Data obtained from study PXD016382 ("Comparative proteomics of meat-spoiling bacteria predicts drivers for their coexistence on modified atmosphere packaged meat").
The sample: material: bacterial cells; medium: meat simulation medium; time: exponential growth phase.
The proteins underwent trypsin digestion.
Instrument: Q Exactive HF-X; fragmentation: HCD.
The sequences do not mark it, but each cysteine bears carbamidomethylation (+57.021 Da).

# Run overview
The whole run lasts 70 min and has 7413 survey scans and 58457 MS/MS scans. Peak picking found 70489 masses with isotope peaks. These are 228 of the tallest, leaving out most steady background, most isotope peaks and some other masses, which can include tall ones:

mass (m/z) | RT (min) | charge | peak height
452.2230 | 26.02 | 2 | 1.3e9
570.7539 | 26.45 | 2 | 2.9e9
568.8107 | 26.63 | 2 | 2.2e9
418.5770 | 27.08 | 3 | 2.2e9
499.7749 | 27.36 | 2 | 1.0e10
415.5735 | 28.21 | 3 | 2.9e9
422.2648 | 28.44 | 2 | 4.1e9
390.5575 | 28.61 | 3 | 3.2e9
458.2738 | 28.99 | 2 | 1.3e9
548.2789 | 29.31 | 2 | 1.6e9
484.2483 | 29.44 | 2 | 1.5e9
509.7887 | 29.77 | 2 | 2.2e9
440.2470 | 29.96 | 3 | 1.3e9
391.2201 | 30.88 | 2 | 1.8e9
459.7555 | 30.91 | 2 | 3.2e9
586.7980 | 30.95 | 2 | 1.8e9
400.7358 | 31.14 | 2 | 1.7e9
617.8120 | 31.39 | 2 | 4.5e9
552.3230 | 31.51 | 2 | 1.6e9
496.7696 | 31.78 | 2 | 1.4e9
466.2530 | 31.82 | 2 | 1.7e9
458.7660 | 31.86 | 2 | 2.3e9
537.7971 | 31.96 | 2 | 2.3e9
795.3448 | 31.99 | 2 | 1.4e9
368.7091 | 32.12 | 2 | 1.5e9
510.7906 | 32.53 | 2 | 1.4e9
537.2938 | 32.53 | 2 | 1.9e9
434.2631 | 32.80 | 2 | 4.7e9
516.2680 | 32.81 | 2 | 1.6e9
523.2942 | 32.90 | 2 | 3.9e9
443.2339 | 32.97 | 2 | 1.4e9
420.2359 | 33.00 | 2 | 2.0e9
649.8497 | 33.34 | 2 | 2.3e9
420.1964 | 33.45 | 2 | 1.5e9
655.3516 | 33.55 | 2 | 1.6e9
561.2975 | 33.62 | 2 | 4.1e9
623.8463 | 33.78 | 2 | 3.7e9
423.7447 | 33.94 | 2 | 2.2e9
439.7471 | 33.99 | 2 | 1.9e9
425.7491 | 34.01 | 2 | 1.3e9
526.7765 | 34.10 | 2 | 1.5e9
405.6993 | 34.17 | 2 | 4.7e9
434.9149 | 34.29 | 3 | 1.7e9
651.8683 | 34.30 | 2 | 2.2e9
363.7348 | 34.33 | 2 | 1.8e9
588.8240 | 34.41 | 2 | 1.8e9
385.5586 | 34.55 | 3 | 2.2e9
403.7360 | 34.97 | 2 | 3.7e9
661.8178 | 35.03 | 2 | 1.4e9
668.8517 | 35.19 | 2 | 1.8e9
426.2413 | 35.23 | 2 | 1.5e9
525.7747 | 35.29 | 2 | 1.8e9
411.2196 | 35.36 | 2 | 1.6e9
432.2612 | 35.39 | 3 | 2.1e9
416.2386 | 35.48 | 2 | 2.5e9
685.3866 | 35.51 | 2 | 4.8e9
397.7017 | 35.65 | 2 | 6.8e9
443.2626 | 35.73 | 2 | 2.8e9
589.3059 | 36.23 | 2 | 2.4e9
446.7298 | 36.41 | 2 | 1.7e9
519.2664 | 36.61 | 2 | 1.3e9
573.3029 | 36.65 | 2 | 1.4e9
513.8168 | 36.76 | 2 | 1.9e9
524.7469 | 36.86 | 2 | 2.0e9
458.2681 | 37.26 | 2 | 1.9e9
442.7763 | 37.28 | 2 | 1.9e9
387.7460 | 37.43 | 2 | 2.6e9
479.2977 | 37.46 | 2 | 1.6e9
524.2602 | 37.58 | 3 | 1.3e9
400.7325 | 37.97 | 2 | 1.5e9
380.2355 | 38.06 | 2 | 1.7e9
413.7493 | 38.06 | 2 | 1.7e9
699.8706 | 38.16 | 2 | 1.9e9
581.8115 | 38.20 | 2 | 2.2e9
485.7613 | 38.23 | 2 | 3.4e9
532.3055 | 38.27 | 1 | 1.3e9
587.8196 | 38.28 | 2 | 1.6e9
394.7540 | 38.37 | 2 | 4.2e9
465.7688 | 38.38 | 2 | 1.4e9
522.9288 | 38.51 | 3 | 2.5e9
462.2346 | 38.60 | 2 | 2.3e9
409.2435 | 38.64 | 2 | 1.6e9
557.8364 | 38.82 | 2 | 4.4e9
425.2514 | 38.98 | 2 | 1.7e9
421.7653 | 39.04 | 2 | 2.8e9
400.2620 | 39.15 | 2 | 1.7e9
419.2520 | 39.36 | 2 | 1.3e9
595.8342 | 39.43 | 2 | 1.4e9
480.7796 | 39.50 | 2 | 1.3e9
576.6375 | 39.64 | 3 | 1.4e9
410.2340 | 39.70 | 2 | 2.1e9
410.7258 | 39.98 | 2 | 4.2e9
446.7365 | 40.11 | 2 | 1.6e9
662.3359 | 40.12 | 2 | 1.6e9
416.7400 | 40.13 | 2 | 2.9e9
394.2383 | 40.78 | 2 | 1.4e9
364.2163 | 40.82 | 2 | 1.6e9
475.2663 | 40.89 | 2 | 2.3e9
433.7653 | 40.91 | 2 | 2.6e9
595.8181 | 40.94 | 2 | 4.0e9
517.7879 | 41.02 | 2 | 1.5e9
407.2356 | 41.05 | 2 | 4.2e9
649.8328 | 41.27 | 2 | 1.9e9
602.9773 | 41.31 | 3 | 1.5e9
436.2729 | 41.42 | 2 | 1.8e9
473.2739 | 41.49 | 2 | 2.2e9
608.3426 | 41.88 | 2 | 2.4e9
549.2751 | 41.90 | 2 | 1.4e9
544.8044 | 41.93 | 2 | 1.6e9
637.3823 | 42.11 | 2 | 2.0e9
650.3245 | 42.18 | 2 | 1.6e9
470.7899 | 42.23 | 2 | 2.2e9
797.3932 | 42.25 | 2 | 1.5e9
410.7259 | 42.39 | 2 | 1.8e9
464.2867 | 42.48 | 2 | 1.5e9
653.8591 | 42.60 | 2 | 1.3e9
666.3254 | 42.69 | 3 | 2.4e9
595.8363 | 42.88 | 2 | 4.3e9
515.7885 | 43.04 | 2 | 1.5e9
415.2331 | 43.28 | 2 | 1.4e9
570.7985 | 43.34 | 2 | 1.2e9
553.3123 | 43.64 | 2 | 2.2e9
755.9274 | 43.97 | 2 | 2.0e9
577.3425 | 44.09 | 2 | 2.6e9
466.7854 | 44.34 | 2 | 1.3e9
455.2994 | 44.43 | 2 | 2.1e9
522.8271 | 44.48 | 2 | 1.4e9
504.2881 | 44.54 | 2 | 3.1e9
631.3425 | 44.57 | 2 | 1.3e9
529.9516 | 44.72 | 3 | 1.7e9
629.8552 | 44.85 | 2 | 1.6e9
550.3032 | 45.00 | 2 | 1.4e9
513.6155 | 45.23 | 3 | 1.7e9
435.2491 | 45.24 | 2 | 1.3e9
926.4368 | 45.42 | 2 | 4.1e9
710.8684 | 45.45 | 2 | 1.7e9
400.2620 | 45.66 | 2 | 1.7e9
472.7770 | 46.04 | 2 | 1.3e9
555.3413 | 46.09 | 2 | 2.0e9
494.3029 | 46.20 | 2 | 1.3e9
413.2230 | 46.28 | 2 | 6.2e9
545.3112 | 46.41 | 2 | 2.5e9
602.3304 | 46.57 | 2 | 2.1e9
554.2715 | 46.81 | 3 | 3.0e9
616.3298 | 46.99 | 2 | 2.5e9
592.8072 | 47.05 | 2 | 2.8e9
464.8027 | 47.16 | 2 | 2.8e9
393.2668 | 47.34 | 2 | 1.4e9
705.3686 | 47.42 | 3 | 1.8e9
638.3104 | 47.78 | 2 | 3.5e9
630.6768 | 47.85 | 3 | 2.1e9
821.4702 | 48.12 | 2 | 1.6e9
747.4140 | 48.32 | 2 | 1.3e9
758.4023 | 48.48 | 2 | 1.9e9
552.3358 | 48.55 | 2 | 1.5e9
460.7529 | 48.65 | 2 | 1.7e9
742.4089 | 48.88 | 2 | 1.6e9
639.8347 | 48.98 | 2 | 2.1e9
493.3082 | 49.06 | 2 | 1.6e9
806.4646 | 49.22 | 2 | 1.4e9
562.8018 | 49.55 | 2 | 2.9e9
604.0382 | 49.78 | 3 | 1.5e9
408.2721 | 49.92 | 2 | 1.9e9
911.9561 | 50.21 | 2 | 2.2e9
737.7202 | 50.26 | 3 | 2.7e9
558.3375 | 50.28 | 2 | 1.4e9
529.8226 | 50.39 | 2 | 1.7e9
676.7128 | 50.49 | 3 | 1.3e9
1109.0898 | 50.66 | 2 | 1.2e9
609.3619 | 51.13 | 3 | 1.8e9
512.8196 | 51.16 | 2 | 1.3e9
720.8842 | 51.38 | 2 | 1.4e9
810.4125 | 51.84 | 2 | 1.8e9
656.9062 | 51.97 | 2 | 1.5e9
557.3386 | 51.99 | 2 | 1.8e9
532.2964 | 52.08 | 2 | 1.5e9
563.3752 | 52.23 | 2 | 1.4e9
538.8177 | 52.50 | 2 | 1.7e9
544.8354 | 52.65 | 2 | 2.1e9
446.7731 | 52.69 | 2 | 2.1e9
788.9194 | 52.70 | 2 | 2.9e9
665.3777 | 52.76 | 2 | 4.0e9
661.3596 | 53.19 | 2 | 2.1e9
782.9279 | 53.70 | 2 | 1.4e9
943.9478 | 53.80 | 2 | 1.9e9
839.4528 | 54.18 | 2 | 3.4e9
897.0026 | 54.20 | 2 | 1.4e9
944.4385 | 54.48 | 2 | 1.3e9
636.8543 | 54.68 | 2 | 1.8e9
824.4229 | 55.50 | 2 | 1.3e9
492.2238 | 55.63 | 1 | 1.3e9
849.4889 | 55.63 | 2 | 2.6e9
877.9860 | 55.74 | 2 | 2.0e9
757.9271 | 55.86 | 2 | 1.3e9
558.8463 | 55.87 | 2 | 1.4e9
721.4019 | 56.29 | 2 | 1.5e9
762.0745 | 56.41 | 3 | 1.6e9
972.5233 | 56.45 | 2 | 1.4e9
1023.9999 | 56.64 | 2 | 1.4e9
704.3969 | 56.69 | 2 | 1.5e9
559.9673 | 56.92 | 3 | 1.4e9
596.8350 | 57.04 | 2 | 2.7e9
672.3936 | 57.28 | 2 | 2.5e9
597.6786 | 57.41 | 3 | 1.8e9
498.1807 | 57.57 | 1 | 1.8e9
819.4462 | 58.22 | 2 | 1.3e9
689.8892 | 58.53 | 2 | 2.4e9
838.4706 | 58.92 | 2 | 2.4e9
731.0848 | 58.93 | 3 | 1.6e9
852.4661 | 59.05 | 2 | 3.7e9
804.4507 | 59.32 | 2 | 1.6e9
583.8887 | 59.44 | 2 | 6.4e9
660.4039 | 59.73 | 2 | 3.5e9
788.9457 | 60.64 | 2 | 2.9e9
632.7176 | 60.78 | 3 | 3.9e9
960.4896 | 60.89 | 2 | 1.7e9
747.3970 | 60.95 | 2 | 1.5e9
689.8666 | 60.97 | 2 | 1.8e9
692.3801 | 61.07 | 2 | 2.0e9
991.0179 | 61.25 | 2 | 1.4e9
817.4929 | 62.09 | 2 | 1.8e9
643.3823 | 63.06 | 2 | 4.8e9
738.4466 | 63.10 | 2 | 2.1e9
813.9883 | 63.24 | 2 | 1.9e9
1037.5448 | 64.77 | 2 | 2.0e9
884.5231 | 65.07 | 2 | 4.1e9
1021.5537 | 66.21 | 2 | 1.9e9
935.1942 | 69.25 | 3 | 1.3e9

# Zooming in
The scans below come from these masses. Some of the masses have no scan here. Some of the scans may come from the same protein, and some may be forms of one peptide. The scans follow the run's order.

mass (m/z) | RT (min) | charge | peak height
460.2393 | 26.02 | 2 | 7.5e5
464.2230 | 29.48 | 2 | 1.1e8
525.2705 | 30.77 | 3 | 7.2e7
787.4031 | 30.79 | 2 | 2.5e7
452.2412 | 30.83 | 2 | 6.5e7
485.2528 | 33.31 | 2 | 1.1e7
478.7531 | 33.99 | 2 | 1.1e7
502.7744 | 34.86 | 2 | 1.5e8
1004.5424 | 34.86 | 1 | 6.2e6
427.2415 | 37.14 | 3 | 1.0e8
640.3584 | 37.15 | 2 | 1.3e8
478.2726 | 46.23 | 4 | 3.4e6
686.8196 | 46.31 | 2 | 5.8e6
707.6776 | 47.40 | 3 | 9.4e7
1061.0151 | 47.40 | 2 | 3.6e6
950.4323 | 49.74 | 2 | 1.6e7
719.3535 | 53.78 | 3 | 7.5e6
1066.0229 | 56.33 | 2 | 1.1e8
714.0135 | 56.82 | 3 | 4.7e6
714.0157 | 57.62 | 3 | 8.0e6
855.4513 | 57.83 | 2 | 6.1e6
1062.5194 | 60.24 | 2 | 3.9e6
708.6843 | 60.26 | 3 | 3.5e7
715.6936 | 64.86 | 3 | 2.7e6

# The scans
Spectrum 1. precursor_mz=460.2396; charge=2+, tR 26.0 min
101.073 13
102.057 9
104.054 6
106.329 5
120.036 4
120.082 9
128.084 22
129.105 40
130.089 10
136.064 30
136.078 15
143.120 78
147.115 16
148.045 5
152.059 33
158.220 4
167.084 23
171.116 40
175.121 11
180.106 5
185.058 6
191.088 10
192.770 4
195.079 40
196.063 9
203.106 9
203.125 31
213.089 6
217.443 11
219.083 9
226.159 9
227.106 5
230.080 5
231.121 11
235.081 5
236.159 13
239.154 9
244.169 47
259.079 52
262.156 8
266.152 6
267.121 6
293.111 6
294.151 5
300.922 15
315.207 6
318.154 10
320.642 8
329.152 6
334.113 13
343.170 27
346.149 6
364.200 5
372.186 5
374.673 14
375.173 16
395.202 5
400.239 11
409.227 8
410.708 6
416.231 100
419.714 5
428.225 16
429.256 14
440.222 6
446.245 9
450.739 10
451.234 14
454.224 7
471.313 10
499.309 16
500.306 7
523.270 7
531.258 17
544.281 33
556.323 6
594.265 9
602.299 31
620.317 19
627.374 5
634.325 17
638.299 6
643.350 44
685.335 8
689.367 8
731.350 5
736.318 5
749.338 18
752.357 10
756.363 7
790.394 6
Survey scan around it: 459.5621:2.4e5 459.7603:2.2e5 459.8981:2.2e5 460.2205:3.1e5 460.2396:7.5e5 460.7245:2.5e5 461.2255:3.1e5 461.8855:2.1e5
Suggested sequence: GIEPQTM(+15.99)K
Chance of being right: 99%
Peak identities: 143.120 [a2], 129.105 [y1-18], 171.116 [b2], 620.317 [y5], 147.115 [y1], 451.234 [precursor-18^2], 101.073 [imm. Q], 130.089 [y1-17], 102.057 [imm. E], 104.054 [imm. M], 395.202 [y3], 294.151 [y2], 731.350 [y6-18]

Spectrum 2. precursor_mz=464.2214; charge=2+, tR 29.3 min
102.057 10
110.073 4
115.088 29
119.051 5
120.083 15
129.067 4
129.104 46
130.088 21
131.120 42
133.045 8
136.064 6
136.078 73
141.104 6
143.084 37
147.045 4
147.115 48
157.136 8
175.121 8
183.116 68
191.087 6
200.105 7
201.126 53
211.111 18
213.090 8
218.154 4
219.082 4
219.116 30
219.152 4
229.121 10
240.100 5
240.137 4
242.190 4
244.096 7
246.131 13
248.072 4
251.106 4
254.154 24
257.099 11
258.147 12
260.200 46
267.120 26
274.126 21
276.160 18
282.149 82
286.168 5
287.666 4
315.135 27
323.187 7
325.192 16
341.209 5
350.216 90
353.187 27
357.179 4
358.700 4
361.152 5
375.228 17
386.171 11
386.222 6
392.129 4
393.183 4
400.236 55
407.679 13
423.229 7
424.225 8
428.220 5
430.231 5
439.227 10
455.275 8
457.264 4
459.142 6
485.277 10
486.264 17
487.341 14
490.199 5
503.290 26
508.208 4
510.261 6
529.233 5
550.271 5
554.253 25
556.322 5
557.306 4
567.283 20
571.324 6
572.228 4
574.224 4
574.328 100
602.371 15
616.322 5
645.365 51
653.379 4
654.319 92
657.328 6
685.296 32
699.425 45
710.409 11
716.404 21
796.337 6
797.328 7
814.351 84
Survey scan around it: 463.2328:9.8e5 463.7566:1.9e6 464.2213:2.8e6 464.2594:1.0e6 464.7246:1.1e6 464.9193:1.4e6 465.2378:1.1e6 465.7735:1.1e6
Suggested sequence: ICSGSFEK
Chance of being right: 99%
Peak identities: 654.319 [y6], 814.351 [y7], 147.115 [y1], 129.104 [y1-18], 130.088 [y1-17], 274.126 [b2], 567.283 [y5], 276.160 [y2], 120.083 [imm. F], 246.131 [a2], 407.679 [y7^2], 258.147 [y2-18], 102.057 [imm. E], 133.045 [imm. C(cam)], 423.229 [y3], 797.328 [y7-17], 796.337 [y7-18], 510.261 [y4], 392.129 [int. CSGS]

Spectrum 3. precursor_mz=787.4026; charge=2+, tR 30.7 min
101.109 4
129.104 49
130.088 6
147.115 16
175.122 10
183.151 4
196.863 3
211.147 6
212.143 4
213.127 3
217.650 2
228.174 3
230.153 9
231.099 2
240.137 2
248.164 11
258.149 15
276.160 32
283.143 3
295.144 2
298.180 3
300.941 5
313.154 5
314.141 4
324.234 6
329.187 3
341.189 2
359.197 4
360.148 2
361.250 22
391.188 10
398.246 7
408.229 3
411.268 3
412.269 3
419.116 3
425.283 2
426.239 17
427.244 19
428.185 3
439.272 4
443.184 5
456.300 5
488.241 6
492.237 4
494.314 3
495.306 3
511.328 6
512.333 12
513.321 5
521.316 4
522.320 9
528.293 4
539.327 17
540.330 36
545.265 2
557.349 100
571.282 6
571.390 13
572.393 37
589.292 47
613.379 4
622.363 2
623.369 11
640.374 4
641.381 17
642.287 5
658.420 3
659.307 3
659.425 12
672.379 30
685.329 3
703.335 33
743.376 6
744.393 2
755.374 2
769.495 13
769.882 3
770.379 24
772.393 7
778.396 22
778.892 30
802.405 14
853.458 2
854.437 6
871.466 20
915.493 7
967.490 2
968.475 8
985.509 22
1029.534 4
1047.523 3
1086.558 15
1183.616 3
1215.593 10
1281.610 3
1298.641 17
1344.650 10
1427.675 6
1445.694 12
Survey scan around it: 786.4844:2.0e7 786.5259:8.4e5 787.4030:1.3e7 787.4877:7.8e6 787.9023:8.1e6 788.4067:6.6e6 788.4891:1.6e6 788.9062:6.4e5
Suggested sequence: KTEEGNLVNPTDEK
Chance of being right: 99%
Peak identities: 129.104 [y1-18], 589.292 [y5], 703.335 [y6], 276.160 [y2], 778.892 [precursor-17^2], 778.396 [precursor-18^2], 985.509 [b9], 871.466 [b8], 1298.641 [b12], 147.115 [y1], 1086.558 [y10], 258.149 [y2-18], 802.405 [y7], 1445.694 [y13], 391.188 [y3], 1344.650 [y12], 1215.593 [y11], 230.153 [b2], 968.475 [b9-17], 915.493 [y8], 772.393 [b7], 488.241 [b4], 571.282 [y5-18], 1427.675 [b13], 130.088 [y1-17], 854.437 [b8-17], 313.154 [int. NPT], 443.184 [int. PTDE], 642.287 [b6-17], 1029.534 [y9], 314.141 [int. PTD], 492.237 [y4], 212.143 [b2-18], 101.109 [a1], 359.197 [b3], 1183.616 [b11], 428.185 [int. NPTD], 659.307 [b6], 1281.610 [b12-17], 685.329 [y6-18], 213.127 [b2-17], 341.189 [b3-18], 853.458 [b8-18], 755.374 [b7-17], 545.265 [b5], 967.490 [b9-18], 360.148 [int. TEE], 295.144 [int. NPT-18]

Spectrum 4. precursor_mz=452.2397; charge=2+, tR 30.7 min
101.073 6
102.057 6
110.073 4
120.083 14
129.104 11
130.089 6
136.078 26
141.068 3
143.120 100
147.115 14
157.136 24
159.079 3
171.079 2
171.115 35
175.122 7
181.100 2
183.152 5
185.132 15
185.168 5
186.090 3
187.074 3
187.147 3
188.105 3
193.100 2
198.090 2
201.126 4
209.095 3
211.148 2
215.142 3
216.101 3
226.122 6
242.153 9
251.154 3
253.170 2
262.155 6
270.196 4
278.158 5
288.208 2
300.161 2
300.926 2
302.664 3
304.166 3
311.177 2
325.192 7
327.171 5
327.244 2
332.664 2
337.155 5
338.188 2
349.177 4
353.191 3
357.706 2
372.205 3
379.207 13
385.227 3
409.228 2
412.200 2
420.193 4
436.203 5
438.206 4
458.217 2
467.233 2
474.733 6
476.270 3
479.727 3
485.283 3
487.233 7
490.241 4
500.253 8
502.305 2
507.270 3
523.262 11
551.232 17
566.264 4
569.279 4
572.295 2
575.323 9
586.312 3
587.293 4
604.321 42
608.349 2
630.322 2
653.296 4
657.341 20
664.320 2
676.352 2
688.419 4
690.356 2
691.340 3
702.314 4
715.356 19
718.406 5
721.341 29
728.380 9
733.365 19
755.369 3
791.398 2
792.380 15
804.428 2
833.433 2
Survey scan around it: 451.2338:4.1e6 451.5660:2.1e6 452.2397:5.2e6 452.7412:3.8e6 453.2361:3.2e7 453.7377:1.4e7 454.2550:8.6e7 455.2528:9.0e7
Relative to scan 1, this peptide measures about 16.00 Da lighter. Recurring here: that scan's b2 and y1. Moved by the same mass: that scan's y2 to 278.158, y3 to 379.207, y5 to 604.321.
Suggested sequence: GIEPQTMK
Chance of being right: 99%
Peak identities: 143.120 [a2], 604.321 [y5], 171.115 [b2], 715.356 [y6-18], 733.365 [y6], 147.115 [y1], 379.207 [y3], 129.104 [y1-18], 101.073 [imm. Q], 102.057 [imm. E], 130.089 [y1-17], 327.171 [int. PQT], 278.158 [y2], 490.241 [y4-17], 587.293 [y5-17], 507.270 [y4], 302.664 [y5^2], 586.312 [y5-18], 300.161 [b3], 458.217 [int. PQTM]
Further peaks fit a co-eluting peptide: RIDDSDSDFER, charge 3, m/z 452.21; its peaks: 175.122 [y1], 270.196 [b2], 304.166 [y2], 385.227 [b3], 500.253 [b4], 566.264 [y4], 653.296 [y5], 702.314 [b6]

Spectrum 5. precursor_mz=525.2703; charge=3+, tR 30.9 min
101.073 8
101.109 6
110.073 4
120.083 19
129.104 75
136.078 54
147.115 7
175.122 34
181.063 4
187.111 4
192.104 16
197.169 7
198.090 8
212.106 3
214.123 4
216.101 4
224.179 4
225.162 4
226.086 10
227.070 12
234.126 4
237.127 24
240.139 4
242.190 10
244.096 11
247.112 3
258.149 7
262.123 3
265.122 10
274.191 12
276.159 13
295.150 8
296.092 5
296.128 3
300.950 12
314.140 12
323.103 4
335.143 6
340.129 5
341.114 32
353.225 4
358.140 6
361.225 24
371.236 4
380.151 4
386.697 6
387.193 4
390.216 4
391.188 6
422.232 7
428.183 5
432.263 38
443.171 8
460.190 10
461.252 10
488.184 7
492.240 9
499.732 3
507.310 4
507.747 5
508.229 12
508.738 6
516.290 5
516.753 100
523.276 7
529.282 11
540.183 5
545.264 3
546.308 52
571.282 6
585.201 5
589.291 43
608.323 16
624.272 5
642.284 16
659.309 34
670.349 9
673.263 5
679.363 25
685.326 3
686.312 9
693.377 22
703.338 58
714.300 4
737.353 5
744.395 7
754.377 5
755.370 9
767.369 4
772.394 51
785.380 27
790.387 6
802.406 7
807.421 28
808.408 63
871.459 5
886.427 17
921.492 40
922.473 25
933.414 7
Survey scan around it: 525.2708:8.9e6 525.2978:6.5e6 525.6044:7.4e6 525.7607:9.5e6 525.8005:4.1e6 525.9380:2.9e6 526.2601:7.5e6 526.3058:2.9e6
The same neutral mass as scan 3, at another charge and at about the same time. Shared peaks include that scan's b8, y1, y2, y3, y4, y5, y6 and y7.
Suggested sequence: KTEEGNLVNPTDEK
Chance of being right: 99%
Peak identities: 129.104 [y1-18], 703.338 [y6], 772.394 [b7], 589.291 [y5], 659.309 [b6], 785.380 [y7-17], 642.284 [b6-17], 276.159 [y2], 314.140 [int. PTD], 755.370 [b7-17], 492.240 [y4], 686.312 [y6-17], 295.150 [y5^2], 258.149 [y2-18], 147.115 [y1], 802.406 [y7], 744.395 [a7], 391.188 [y3], 101.109 [a1], 571.282 [y5-18], 386.697 [b7^2], 754.377 [b7-18], 428.183 [int. NPTD], 871.459 [b8], 296.128 [int. PTD-18], 545.264 [b5], 685.326 [y6-18]
Further peaks fit a co-eluting peptide: QDNFNASVR, charge 2, m/z 525.76; its peaks: 175.122 [y1], 244.096 [b2], 274.191 [y2], 358.140 [b3], 361.225 [y3], 432.263 [y4], 546.308 [y5], 693.377 [y6], 807.421 [y7]

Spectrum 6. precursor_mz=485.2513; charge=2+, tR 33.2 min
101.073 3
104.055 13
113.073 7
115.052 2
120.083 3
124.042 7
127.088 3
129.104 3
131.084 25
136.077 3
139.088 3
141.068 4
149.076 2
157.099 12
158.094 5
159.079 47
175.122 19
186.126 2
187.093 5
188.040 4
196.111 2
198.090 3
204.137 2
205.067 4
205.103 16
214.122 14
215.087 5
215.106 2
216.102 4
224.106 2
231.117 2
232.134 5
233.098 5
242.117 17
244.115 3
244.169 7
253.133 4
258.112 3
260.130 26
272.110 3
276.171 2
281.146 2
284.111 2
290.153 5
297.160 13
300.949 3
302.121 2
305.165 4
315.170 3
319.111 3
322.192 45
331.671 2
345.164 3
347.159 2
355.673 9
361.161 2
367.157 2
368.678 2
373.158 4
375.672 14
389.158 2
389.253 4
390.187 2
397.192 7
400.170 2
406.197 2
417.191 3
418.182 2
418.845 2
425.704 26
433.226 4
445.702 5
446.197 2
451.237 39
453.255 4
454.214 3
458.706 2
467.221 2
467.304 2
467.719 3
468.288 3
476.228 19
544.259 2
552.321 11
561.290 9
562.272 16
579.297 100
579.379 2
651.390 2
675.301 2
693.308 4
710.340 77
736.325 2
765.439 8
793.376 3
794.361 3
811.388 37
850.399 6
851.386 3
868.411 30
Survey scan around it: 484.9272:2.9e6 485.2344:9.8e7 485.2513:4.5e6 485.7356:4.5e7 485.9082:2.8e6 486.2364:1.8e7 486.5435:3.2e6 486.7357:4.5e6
Suggested sequence: GM(+15.99)NVYLTR
Chance of being right: 90%
Peak identities: 175.122 [y1], 104.055 [imm. M], 552.321 [y4], 765.439 [y6], 158.094 [y1-17], 389.253 [y3], 453.255 [precursor-64^2], 141.068 [b2-64], 205.067 [b2], 319.111 [b3], 136.077 [imm. Y], 390.187 [a4], 651.390 [y5], 276.171 [y2], 400.170 [b4-18], 418.182 [b4]
Further peaks fit a co-eluting peptide: TGTMQEFR, charge 2, m/z 485.23; its peaks: 159.079 [b2], 260.130 [b3], 322.192 [y2], 451.237 [y3], 579.297 [y4], 710.340 [y5], 811.388 [y6], 868.411 [y7]

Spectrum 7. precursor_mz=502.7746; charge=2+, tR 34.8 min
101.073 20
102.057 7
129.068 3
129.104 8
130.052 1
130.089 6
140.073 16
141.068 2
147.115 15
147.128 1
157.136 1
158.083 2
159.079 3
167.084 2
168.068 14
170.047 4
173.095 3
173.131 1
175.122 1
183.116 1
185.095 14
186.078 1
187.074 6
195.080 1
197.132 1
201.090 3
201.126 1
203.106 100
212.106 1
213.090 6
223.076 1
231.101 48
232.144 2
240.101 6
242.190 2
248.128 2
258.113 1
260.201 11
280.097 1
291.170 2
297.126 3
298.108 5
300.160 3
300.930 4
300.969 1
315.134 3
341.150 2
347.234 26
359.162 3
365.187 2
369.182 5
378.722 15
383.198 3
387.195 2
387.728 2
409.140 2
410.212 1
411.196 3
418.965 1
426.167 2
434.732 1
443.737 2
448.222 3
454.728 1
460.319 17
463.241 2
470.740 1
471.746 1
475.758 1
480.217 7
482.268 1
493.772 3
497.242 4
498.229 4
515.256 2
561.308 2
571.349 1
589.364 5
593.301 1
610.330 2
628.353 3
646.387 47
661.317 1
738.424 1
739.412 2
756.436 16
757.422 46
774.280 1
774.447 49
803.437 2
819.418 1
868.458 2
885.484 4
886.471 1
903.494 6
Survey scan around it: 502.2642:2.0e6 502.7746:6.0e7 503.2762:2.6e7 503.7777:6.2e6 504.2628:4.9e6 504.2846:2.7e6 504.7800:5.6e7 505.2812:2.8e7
Suggested sequence: TEQGELSLK
Chance of being right: 99%
Peak identities: 203.106 [a2], 774.447 [y7], 231.101 [b2], 646.387 [y6], 757.422 [y7-17], 347.234 [y3], 101.073 [imm. Q], 460.319 [y4], 756.436 [y7-18], 147.115 [y1], 378.722 [y7-18^2], 260.201 [y2], 129.104 [y1-18], 102.057 [imm. E], 240.101 [int. EQ-18], 187.074 [int. GE], 130.089 [y1-17], 903.494 [y8], 213.090 [b2-18], 589.364 [y5], 885.484 [y8-18], 315.134 [int. EQG], 159.079 [int. GE-28], 297.126 [int. EQG-18], 359.162 [b3], 493.772 [precursor-18^2], 300.160 [int. GEL], 387.195 [int. GELS], 443.737 [y8-17^2], 387.728 [y7^2], 341.150 [b3-18], 242.190 [y2-18], 201.126 [int. LS], 173.131 [int. LS-28], 886.471 [y8-17], 258.113 [int. EQ], 571.349 [y5-18], 183.116 [int. LS-18]

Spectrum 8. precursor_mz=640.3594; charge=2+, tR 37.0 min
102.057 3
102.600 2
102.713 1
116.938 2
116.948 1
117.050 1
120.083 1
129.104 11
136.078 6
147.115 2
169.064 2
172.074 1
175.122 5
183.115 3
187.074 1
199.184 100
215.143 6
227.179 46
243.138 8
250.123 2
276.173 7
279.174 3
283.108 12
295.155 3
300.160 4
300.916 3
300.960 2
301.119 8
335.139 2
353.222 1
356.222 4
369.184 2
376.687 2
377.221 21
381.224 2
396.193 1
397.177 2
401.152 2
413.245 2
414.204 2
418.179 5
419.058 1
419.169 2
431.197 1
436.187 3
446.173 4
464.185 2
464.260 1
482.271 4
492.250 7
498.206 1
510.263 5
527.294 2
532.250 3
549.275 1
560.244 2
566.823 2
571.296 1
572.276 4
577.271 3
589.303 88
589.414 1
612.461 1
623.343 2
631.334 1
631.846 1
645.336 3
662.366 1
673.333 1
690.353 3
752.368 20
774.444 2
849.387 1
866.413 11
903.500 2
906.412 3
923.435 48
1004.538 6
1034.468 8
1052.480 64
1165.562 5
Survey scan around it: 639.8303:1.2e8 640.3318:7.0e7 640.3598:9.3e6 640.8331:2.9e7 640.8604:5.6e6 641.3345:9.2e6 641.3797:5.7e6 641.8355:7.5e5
Against scan 7, the neutral mass is about 275.17 Da heavier. Recurring here: that scan's y1, y7 and y8.
Suggested sequence: FKTEQGELSLK
Chance of being right: 90%
Peak identities: 377.221 [b3], 129.104 [y1-18], 276.173 [b2], 1004.538 [y9], 102.057 [imm. E], 147.115 [y1], 566.823 [y10^2], 903.500 [y8], 774.444 [y7], 631.334 [precursor-18^2], 631.846 [precursor-17^2], 673.333 [b6-18], 120.083 [imm. F]
Further peaks fit a co-eluting peptide: LLEGNYPDTTR, charge 2, m/z 639.83; its peaks: 175.122 [y1], 227.179 [b2], 356.222 [b3], 413.245 [b4], 492.250 [y4], 589.303 [y5], 690.353 [b6], 752.368 [y6], 866.413 [y7], 923.435 [y8], 1052.480 [y9], 1165.562 [y10]

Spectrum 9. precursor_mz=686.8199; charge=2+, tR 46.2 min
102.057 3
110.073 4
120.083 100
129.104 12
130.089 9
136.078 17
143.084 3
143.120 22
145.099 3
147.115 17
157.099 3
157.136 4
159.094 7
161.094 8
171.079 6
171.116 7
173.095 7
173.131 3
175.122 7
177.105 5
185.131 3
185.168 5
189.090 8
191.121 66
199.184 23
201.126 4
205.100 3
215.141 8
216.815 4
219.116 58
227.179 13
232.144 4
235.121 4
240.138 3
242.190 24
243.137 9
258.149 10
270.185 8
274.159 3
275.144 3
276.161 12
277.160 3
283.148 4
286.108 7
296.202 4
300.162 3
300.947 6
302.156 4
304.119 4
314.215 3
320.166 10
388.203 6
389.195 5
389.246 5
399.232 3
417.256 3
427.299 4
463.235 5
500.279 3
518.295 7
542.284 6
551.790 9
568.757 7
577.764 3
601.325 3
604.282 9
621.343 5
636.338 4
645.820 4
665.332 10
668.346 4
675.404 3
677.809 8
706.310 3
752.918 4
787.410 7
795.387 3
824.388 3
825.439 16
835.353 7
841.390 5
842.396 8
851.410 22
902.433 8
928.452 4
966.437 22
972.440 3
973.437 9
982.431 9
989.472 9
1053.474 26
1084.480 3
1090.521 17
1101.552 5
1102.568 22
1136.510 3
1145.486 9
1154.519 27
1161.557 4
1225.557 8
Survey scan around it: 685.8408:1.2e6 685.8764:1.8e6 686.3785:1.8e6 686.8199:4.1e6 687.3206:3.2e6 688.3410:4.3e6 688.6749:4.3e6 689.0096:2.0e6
Suggested sequence: FATSDWM(+15.99)EIEK
Chance of being right: 99%
Peak identities: 120.083 [imm. F], 191.121 [a2], 219.116 [b2], 1154.519 [y9], 1053.474 [y8], 966.437 [y7], 851.410 [y6], 147.115 [y1], 1090.521 [y9-64], 276.161 [y2], 129.104 [y1-18], 665.332 [y5], 258.149 [y2-18], 320.166 [b3], 989.472 [y8-64], 604.282 [y10-18^2], 243.137 [int. EI], 130.089 [y1-17], 677.809 [precursor-18^2], 161.094 [int. TS-28], 215.141 [int. EI-28], 1225.557 [y10], 189.090 [int. TS], 159.094 [imm. W], 286.108 [int. TSD-18], 518.295 [y4], 173.095 [int. AT], 568.757 [y9-18^2], 787.410 [y6-64], 171.079 [int. TS-18], 389.246 [y3], 304.119 [int. TSD], 1161.557 [y10-64], 302.156 [b3-18], 601.325 [y5-64], 102.057 [imm. E], 145.099 [int. AT-28], 577.764 [y9^2], 500.279 [y4-18], 1136.510 [y9-18]
Further peaks fit a co-eluting peptide: LLYFENDDTNK, charge 2, m/z 686.34; its peaks: 227.179 [b2], 706.310 [y6], 835.353 [y7], 982.431 [y8], 1145.486 [y9]

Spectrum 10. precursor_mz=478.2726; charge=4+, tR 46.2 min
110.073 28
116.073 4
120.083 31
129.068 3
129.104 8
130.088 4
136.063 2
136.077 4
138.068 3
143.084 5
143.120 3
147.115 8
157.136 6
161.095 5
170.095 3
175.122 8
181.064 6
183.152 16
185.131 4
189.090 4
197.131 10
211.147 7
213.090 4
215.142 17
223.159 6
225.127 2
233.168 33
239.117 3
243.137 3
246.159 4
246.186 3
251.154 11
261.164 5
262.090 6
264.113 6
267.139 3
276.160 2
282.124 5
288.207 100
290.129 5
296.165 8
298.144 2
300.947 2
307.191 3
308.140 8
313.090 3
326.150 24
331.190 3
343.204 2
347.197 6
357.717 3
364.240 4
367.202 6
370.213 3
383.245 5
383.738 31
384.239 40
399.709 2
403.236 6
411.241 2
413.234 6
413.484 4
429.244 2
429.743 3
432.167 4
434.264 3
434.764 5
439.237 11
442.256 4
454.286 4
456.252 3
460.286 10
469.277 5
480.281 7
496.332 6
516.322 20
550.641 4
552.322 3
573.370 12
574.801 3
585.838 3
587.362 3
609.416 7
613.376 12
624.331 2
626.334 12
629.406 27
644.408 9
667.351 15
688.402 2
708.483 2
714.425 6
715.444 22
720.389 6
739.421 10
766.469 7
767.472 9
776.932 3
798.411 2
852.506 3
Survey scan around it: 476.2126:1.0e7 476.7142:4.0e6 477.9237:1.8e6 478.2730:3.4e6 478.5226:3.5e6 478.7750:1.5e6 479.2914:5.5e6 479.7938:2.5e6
Suggested sequence: FIPLTDKNELLGDHAVK
Chance of being right: 98%
Peak identities: 233.168 [a2], 120.083 [imm. F], 110.073 [imm. H], 626.334 [y6], 739.421 [y7], 129.104 [y1-18], 147.115 [y1], 413.234 [y15^4], 720.389 [y13^2], 261.164 [b2], 454.286 [y4], 413.484 [y15^4 13C], 130.088 [y1-17], 550.641 [y15^3], 246.186 [y2], 370.213 [y7^2], 852.506 [y8], 776.932 [y14^2]
Further peaks fit a co-eluting peptide: NM(+15.99)PDYSVLIHVK, charge 3, m/z 477.92; its peaks: 262.090 [b2], 383.245 [y3], 496.332 [y4], 609.416 [y5], 708.483 [y6]

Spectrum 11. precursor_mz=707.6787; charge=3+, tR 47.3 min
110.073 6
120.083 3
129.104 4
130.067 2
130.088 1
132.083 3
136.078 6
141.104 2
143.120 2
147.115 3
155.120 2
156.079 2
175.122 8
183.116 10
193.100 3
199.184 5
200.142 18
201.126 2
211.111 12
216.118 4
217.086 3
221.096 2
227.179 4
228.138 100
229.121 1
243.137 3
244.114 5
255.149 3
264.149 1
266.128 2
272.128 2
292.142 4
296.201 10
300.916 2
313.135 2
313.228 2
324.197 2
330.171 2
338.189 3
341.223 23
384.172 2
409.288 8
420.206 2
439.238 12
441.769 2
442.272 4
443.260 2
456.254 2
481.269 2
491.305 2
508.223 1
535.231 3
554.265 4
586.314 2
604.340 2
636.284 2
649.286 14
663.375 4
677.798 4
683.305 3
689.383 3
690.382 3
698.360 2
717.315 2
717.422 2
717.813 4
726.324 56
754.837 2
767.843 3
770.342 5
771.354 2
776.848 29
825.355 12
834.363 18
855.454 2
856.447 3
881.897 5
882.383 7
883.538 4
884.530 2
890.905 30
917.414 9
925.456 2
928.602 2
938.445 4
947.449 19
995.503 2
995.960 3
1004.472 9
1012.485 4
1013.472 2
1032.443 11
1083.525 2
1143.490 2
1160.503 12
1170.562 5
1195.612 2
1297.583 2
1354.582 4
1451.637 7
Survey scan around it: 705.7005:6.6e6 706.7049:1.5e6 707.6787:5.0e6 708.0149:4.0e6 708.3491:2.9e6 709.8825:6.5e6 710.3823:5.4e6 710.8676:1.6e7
Suggested sequence: INILDTPGHQDFSEDTYR
Chance of being right: 99%
Peak identities: 228.138 [b2], 726.324 [y12^2], 890.905 [y15^2], 776.848 [y13^2], 341.223 [b3], 947.449 [y16^2], 834.363 [y14^2], 200.142 [a2], 649.286 [y10^2], 211.111 [b2-17], 1160.503 [y9], 825.355 [y14-18^2], 439.238 [y3], 1032.443 [y8], 917.414 [y7], 1004.472 [y17^2], 175.122 [y1], 1451.637 [y12], 136.078 [imm. Y], 110.073 [imm. H], 770.342 [y6], 881.897 [y15-18^2], 199.184 [int. IL-28], 717.813 [y12-17^2], 938.445 [y16-18^2], 554.265 [y4], 227.179 [int. IL], 1354.582 [y11], 677.798 [y11^2], 120.083 [imm. F], 683.305 [y5], 767.843 [y13-18^2], 217.086 [int. DT], 995.960 [y17-17^2], 338.189 [y2], 535.231 [int. PGHQD], 420.206 [int. PGHQ], 330.171 [int. LDT], 313.228 [a3], 324.197 [b3-17], 717.315 [y12-18^2], 456.254 [int. NILD], 443.260 [int. ILDT], 481.269 [b9^2], 266.128 [int. HQ], 201.126 [int. LD-28], 229.121 [int. LD]

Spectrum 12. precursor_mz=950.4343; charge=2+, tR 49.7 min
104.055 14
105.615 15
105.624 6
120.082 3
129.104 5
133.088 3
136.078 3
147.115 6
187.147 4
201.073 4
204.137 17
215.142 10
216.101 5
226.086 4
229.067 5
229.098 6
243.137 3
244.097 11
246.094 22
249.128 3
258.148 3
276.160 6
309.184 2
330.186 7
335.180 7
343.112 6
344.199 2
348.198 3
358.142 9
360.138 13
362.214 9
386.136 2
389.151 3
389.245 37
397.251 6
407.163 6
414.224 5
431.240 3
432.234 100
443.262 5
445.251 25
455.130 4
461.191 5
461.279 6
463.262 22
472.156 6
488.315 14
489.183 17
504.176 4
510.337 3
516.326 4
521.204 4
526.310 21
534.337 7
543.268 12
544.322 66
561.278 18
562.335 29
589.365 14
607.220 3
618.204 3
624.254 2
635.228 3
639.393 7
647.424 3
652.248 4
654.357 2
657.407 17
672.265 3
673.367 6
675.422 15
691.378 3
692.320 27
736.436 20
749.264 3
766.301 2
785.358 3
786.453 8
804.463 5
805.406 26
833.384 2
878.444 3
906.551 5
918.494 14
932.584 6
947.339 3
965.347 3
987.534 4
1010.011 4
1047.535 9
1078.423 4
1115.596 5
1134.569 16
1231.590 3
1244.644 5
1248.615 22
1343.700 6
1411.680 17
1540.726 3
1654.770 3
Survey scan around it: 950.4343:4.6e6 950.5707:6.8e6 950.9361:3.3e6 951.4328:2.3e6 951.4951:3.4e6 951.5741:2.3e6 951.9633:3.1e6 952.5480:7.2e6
Suggested sequence: MNNEYNSEIIMEPMGK
Chance of being right: 99%
Peak identities: 432.234 [y4], 692.320 [y6], 805.406 [y7], 246.094 [b2], 1248.615 [y11], 561.278 [y5], 489.183 [b4], 204.137 [y2], 1411.680 [y12], 1134.569 [y10], 104.055 [imm. M], 918.494 [y8], 360.138 [b3], 543.268 [y5-18], 244.097 [int. NE], 215.142 [int. EI-28], 358.142 [int. NNE], 1047.535 [y9], 335.180 [y3], 472.156 [b4-17], 407.163 [int. NEY], 147.115 [y1], 229.098 [int. NN], 343.112 [b3-17], 414.224 [y4-18], 129.104 [y1-18], 461.191 [a4], 216.101 [int. NE-28], 229.067 [b2-17], 226.086 [int. NE-18], 521.204 [int. NNEY], 1078.423 [b9-17], 652.248 [b5], 1540.726 [y13], 1654.770 [y14], 749.264 [b6-17], 1231.590 [y11-17], 136.078 [imm. Y], 965.347 [b8-17], 389.151 [int. NEY-18], 635.228 [b5-17], 243.137 [int. EI], 624.254 [a5], 766.301 [b6]

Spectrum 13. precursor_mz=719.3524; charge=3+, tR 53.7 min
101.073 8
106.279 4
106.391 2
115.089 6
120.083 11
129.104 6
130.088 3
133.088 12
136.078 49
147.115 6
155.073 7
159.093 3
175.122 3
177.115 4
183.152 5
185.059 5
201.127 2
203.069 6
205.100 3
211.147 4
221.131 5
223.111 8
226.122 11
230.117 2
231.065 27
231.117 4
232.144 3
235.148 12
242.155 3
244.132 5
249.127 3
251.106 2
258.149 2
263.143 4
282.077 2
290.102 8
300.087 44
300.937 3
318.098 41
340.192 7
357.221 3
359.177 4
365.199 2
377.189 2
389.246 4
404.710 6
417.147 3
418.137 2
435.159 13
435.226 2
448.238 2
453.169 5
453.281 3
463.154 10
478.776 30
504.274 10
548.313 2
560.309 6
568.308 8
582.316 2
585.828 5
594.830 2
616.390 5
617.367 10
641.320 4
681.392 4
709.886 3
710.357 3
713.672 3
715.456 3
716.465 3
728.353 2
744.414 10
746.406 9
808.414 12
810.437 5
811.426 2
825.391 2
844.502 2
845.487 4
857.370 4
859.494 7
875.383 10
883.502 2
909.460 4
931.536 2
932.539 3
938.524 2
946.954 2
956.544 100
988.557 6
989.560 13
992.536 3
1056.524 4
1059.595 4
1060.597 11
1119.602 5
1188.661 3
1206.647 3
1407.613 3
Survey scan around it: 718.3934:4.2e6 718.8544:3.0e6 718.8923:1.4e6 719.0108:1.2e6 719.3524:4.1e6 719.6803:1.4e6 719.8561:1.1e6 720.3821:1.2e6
Suggested sequence: NLHFESM(+15.99)PQFTPELFM(+15.99)R
Chance of being right: 90%
Peak identities: 808.414 [y6], 120.083 [imm. F], 875.383 [b7], 744.414 [y6-64], 101.073 [imm. Q], 404.710 [y6^2], 909.460 [y7], 857.370 [b7-18], 641.320 [y10^2], 1056.524 [y8], 992.536 [y8-64], 713.672 [precursor-17^3], 175.122 [y1], 728.353 [b6], 365.199 [b3], 582.316 [y4]

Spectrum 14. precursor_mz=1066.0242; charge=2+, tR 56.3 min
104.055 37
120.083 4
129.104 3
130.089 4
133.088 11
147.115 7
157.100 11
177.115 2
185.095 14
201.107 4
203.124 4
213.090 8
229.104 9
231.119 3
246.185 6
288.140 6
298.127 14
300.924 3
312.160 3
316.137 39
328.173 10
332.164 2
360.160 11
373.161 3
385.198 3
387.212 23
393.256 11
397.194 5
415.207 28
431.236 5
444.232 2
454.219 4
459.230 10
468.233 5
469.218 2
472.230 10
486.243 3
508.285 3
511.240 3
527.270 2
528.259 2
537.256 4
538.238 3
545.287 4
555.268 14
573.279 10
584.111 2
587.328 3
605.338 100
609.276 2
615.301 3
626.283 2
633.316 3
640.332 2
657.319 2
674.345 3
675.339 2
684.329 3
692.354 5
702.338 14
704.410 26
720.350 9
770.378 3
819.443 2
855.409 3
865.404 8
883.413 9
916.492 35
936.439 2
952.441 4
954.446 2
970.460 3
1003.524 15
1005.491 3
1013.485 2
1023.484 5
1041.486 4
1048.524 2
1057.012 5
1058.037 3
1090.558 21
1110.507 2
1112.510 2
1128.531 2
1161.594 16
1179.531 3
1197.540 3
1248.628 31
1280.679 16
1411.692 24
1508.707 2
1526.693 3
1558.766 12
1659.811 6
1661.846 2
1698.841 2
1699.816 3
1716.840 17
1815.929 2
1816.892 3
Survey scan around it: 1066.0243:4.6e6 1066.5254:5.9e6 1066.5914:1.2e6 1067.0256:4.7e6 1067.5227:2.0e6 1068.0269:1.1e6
Suggested sequence: SPMVGTFYSASSPDVPDFVK
Chance of being right: 99%
Peak identities: 605.338 [y5], 316.137 [b3], 104.055 [imm. M], 916.492 [y8], 1248.628 [y12], 415.207 [b4], 704.410 [y6], 1411.692 [y13], 387.212 [a4], 1090.558 [y10], 1716.840 [y16], 1161.594 [y11], 1003.524 [y9], 298.127 [b3-18], 702.338 [b7-18], 555.268 [b6-18], 185.095 [b2], 1558.766 [y14], 360.160 [int. PDF], 393.256 [y3], 157.100 [a2], 472.230 [b5], 459.230 [int. VPDF], 573.279 [b6], 328.173 [int. PMV], 229.104 [int. PM], 720.350 [b7], 883.413 [b8], 865.404 [b8-18], 213.090 [int. PD], 147.115 [y1], 246.185 [y2], 288.140 [a3], 1659.811 [y15], 692.354 [a7], 1023.484 [b10-18], 397.194 [b4-18], 1057.012 [precursor-18^2], 120.083 [imm. F], 454.219 [b5-18], 203.124 [int. MV-28], 1041.486 [b10], 130.089 [y1-17], 952.441 [b9-18], 545.287 [a6], 201.107 [int. PM-28], 129.104 [y1-18], 486.243 [int. PMVGT], 385.198 [int. PMVG], 1526.693 [b15], 508.285 [y4], 1197.540 [b12-18], 587.328 [y5-18], 633.316 [int. PMVGTF], 312.160 [int. PDV], 231.119 [int. MV], 1699.816 [y16-17], 469.218 [int. GTFY], 819.443 [y7], 1110.507 [b11-18], 1508.707 [b15-18], 444.232 [a5], 1013.485 [a10]

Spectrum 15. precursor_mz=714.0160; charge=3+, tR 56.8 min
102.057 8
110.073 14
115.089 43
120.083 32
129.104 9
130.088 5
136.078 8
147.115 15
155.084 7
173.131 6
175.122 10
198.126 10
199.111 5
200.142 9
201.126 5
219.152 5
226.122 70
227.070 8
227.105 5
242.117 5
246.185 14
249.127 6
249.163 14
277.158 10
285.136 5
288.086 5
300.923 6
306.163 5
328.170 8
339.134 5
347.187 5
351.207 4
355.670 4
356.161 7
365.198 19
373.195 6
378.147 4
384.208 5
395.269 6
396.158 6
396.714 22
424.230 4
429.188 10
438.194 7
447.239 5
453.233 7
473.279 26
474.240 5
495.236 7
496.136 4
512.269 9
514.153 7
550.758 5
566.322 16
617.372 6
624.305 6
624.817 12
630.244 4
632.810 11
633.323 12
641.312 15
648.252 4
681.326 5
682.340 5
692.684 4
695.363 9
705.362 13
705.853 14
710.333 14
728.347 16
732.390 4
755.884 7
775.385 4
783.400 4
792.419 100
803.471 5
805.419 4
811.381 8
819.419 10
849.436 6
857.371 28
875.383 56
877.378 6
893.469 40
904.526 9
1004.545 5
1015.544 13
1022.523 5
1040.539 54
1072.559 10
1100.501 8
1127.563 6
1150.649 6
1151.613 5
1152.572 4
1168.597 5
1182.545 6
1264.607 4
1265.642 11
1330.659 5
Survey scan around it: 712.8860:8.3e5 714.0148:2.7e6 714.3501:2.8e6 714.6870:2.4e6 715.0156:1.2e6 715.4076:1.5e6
Against scan 13, the neutral mass is about 16.01 Da lighter. Recurring here: scan 13's b3, b6, b7 and y1. Shifted by that mass, divided by the ion's charge: that scan's y6 to 792.419, y6^2 to 396.714, y7 to 893.469, y10^2 to 633.323.
Suggested sequence: NLHFESM(+15.99)PQFTPELFMR
Chance of being right: 99%
Peak identities: 792.419 [y6], 226.122 [int. PQ], 875.383 [b7], 1040.539 [y8], 893.469 [y7], 120.083 [imm. F], 857.371 [b7-18], 396.714 [y6^2], 365.198 [b3], 728.347 [b6], 566.322 [y4], 641.312 [b5], 710.333 [b6-18], 110.073 [imm. H], 633.323 [y10^2], 624.817 [y10-17^2], 1265.642 [y10], 429.188 [b7-18^2], 175.122 [y1], 198.126 [int. PQ-28], 200.142 [a2], 695.363 [y5], 512.269 [b4], 1100.501 [b9], 811.381 [b7-64], 102.057 [imm. E], 495.236 [b4-17], 438.194 [b7^2], 356.161 [b6-17^2], 453.233 [y3], 373.195 [int. PQF], 249.127 [int. FT], 474.240 [int. PQFT], 199.111 [int. TP], 550.758 [b9^2], 1022.523 [y8-18], 347.187 [b3-18], 306.163 [y2], 447.239 [y7^2], 227.105 [int. PE], 1168.597 [y9], 355.670 [b6-18^2], 775.385 [y6-17], 692.684 [precursor-64^3]

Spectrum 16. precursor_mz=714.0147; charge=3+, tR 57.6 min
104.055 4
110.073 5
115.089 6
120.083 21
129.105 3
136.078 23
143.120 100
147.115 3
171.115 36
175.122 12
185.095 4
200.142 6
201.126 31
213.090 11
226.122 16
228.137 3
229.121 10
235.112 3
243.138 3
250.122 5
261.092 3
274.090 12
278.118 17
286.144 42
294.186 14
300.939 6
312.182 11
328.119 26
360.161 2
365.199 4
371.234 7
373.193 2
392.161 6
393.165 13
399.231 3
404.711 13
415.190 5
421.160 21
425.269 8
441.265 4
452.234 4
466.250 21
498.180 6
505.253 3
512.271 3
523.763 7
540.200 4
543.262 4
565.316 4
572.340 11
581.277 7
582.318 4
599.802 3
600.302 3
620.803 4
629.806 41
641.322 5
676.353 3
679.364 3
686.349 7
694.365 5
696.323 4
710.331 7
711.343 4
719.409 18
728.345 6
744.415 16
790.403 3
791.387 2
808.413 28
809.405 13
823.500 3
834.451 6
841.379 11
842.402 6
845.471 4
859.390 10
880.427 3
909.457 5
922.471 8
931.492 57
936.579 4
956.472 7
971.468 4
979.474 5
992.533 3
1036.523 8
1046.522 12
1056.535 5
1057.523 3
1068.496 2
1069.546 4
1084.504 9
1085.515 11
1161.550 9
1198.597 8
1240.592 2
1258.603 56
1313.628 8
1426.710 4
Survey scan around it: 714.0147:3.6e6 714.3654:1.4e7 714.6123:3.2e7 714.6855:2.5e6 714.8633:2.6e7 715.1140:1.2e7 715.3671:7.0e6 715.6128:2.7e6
Same precursor as scan 15. A modification may sit on another residue here, which would move the fragments between the two sites. The peaks in common include scan 15's b3, b4, b6 and y1.
Suggested sequence: NLHFESMPQFTPELFM(+15.99)R
Chance of being right: 99%
Peak identities: 808.413 [y6], 120.083 [imm. F], 744.415 [y6-64], 404.711 [y6^2], 175.122 [y1], 1085.515 [b9 13C], 841.379 [b7-18], 859.390 [b7], 1084.504 [b9], 710.331 [b6-18], 200.142 [a2], 728.345 [b6], 110.073 [imm. H], 909.457 [y7], 641.322 [y10^2], 1056.535 [y8], 104.055 [imm. M], 365.199 [b3], 582.318 [y4], 992.533 [y8-64], 228.137 [b2], 790.403 [y6-18], 512.271 [b4], 791.387 [y6-17]

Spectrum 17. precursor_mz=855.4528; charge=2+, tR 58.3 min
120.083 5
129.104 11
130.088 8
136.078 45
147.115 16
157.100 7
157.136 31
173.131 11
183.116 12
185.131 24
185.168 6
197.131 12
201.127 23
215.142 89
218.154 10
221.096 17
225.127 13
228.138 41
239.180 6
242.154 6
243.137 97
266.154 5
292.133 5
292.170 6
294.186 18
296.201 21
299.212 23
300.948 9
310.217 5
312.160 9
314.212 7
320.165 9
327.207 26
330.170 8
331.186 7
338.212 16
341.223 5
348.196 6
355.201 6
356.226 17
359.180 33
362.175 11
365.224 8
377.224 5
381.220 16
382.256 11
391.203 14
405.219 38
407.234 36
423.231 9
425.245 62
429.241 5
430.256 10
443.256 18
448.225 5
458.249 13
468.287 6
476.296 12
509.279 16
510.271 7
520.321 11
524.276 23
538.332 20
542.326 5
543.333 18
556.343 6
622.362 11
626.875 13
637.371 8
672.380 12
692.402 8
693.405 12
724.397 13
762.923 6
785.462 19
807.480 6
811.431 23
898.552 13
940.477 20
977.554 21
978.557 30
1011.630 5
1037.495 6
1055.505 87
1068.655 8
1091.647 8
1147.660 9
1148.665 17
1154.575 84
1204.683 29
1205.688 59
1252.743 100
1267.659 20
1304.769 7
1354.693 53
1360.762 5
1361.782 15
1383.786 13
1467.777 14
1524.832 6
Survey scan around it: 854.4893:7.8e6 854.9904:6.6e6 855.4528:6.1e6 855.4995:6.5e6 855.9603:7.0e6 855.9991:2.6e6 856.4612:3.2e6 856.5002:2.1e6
Suggested sequence: EIISLVDESSLTEFK
Chance of being right: 90%
Peak identities: 243.137 [b2], 215.142 [a2], 1055.505 [y9], 1154.575 [y10], 425.245 [b4-18], 1354.693 [y12], 405.219 [y3-18], 524.276 [y4], 201.127 [int. IS], 811.431 [y7], 296.201 [int. IIS-18], 538.332 [b5-18], 1267.659 [y11], 940.477 [y8], 443.256 [b4], 294.186 [y2], 356.226 [b3], 147.115 [y1], 338.212 [b3-18], 1467.777 [y13], 225.127 [b2-18], 724.397 [y6], 183.116 [int. IS-18], 173.131 [int. IS-28], 129.104 [y1-18], 423.231 [y3], 637.371 [y5], 130.088 [y1-17], 314.212 [int. IIS], 556.343 [b5], 1037.495 [y9-18], 120.083 [imm. F]

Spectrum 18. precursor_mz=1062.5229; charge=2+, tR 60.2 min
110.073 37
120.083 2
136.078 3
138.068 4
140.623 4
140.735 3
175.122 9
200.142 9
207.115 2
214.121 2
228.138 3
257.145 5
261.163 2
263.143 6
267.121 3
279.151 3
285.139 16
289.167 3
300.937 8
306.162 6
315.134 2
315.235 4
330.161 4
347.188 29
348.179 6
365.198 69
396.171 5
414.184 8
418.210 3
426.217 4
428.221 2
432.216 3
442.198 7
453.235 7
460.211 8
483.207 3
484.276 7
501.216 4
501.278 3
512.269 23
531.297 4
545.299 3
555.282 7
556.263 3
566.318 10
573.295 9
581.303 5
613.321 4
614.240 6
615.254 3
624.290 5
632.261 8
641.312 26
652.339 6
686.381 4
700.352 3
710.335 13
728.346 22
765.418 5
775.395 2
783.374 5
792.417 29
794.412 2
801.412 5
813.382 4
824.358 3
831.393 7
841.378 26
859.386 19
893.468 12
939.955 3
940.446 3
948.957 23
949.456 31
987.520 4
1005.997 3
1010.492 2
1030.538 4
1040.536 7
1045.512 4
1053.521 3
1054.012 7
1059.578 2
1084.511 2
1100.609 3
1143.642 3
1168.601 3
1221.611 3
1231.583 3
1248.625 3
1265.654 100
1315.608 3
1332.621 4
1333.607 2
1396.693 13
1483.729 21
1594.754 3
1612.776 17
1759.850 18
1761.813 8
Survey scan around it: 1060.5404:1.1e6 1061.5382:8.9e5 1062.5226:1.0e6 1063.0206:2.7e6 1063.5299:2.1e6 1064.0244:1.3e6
Compared with scan 16, the neutral mass is about 15.99 Da lighter. Recurring here: that scan's b2, b3, b4, b6, b7, b9 and y1. Shifted by that mass: that scan's y4 to 566.318, y6 to 792.417, y7 to 893.468, y8 to 1040.536.
Suggested sequence: NLHFESMPQFTPELFMR
Chance of being right: 99%
Peak identities: 1265.654 [y10], 365.198 [b3], 110.073 [imm. H], 949.456 [y15^2 13C], 347.188 [b3-18], 792.417 [y6], 641.312 [b5], 841.378 [b7-18], 948.957 [y15^2], 512.269 [b4], 728.346 [b6], 1483.729 [y12], 859.386 [b7], 1759.850 [y14], 1612.776 [y13], 285.139 [int. HF], 1396.693 [y11], 710.335 [b6-18], 893.468 [y7], 566.318 [y4], 175.122 [y1], 200.142 [a2], 414.184 [int. HFE], 1040.536 [y8], 831.393 [a7], 1054.012 [precursor-17^2], 484.276 [a4], 453.235 [y3], 306.162 [y2], 396.171 [int. HFE-18], 624.290 [b5-17], 257.145 [int. HF-28], 613.321 [a5], 1332.621 [b11], 501.216 [int. HFES], 940.446 [y15-17^2], 1053.521 [precursor-18^2], 1231.583 [b10], 228.138 [b2], 1248.625 [y10-17], 700.352 [a6], 1168.601 [y9], 1594.754 [y13-18], 1315.608 [b11-17], 939.955 [y15-18^2], 775.395 [y6-17], 261.163 [int. LF], 1084.511 [b9], 120.083 [imm. F]
Further peaks fit a co-eluting peptide: MYEEDQDLLEDVIIENR, charge 2, m/z 1062.50; its peaks: 289.167 [y2], 418.210 [y3], 531.297 [y4], 987.520 [y8], 1100.609 [y9]

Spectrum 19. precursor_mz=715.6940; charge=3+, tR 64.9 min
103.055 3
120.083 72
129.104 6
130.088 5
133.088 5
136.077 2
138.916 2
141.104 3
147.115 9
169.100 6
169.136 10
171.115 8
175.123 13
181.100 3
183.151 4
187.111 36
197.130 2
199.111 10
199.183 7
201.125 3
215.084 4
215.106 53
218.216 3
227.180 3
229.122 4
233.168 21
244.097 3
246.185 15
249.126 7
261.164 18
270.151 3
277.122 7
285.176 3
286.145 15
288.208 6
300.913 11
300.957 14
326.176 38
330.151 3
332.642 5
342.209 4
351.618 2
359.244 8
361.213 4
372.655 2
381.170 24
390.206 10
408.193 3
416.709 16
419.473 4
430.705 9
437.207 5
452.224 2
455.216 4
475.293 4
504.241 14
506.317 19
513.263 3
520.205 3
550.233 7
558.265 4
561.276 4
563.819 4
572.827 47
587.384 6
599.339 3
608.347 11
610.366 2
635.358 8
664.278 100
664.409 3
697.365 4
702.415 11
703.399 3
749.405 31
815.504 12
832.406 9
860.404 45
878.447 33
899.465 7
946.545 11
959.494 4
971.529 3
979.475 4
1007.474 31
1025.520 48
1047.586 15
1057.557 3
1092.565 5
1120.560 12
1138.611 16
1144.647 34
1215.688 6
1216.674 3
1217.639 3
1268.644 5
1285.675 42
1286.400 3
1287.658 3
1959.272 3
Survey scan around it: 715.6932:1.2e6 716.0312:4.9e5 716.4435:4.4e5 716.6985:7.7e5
Suggested sequence: DRYDNPVFLFENEFALR
Chance of being right: 99%
Peak identities: 664.278 [b5], 120.083 [imm. F], 1025.520 [y8], 860.404 [b7], 1285.675 [y10], 878.447 [y7], 749.405 [y6], 1007.474 [b8], 381.170 [b6^2], 233.168 [int. FL-28], 506.317 [y4], 261.164 [int. FL], 1138.611 [y9], 504.241 [b8^2], 175.123 [y1], 1120.560 [b9], 390.206 [int. LFE], 169.136 [int. PV-28], 430.705 [b7^2], 832.406 [a7], 359.244 [y3], 635.358 [y5], 550.233 [b4], 249.126 [int. FE-28], 277.122 [int. FE], 288.208 [y2], 1092.565 [a9], 1268.644 [y10-17], 332.642 [b5^2], 979.475 [a8], 513.263 [y8^2], 244.097 [int. EN], 372.655 [b6-17^2], 197.130 [int. PV], 136.077 [imm. Y]

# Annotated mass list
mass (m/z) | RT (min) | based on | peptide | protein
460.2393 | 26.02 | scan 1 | GIEPQTM(+15.99)K | prfC
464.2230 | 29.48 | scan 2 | ICSGSFEK | prfC
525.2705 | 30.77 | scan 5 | KTEEGNLVNPTDEK | prfC
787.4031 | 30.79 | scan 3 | KTEEGNLVNPTDEK | prfC
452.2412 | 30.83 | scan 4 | GIEPQTMK | prfC
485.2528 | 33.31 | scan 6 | GM(+15.99)NVYLTR | prfC
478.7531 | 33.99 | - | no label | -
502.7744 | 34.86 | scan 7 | TEQGELSLK | accB
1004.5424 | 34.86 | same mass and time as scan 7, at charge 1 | TEQGELSLK | accB
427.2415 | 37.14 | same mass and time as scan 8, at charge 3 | FKTEQGELSLK | accB
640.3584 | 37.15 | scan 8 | FKTEQGELSLK | accB
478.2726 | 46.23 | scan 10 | FIPLTDKNELLGDHAVK | prfC
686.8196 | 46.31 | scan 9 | FATSDWM(+15.99)EIEK | prfC
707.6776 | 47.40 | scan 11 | INILDTPGHQDFSEDTYR | prfC
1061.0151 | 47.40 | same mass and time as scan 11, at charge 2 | INILDTPGHQDFSEDTYR | prfC
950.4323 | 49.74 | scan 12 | MNNEYNSEIIMEPMGK | prfC
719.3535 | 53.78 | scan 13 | NLHFESM(+15.99)PQFTPELFM(+15.99)R | prfC
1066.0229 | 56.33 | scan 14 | SPMVGTFYSASSPDVPDFVK | accB
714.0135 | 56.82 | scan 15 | NLHFESM(+15.99)PQFTPELFMR | prfC
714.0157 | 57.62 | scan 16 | NLHFESMPQFTPELFM(+15.99)R | prfC
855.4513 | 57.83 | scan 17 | EIISLVDESSLTEFK | accB
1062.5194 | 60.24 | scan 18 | NLHFESMPQFTPELFMR | prfC
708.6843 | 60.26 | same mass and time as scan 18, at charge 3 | NLHFESMPQFTPELFMR | prfC
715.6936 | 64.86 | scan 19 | DRYDNPVFLFENEFALR | prfC

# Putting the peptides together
- Scans 1, 2, 3, 4, 5, 6, 9, 10, 11, 12, 13, 15, 16, 18 and 19: 10 peptides of Peptide chain release factor 3 (prfC, A0A1D2K1X5). These scans cover residues 53-63, 83-100, 117-124, 201-217, 281-294, 319-334, 384-400, 453-468 and 493-509 of its 524 residues.
- Scans 7, 8, 14 and 17: 4 peptides of Biotin carboxyl carrier protein of acetyl-CoA carboxylase (accB, A0A1D2L755). These scans cover residues 9-34 and 81-100 of its 154 residues.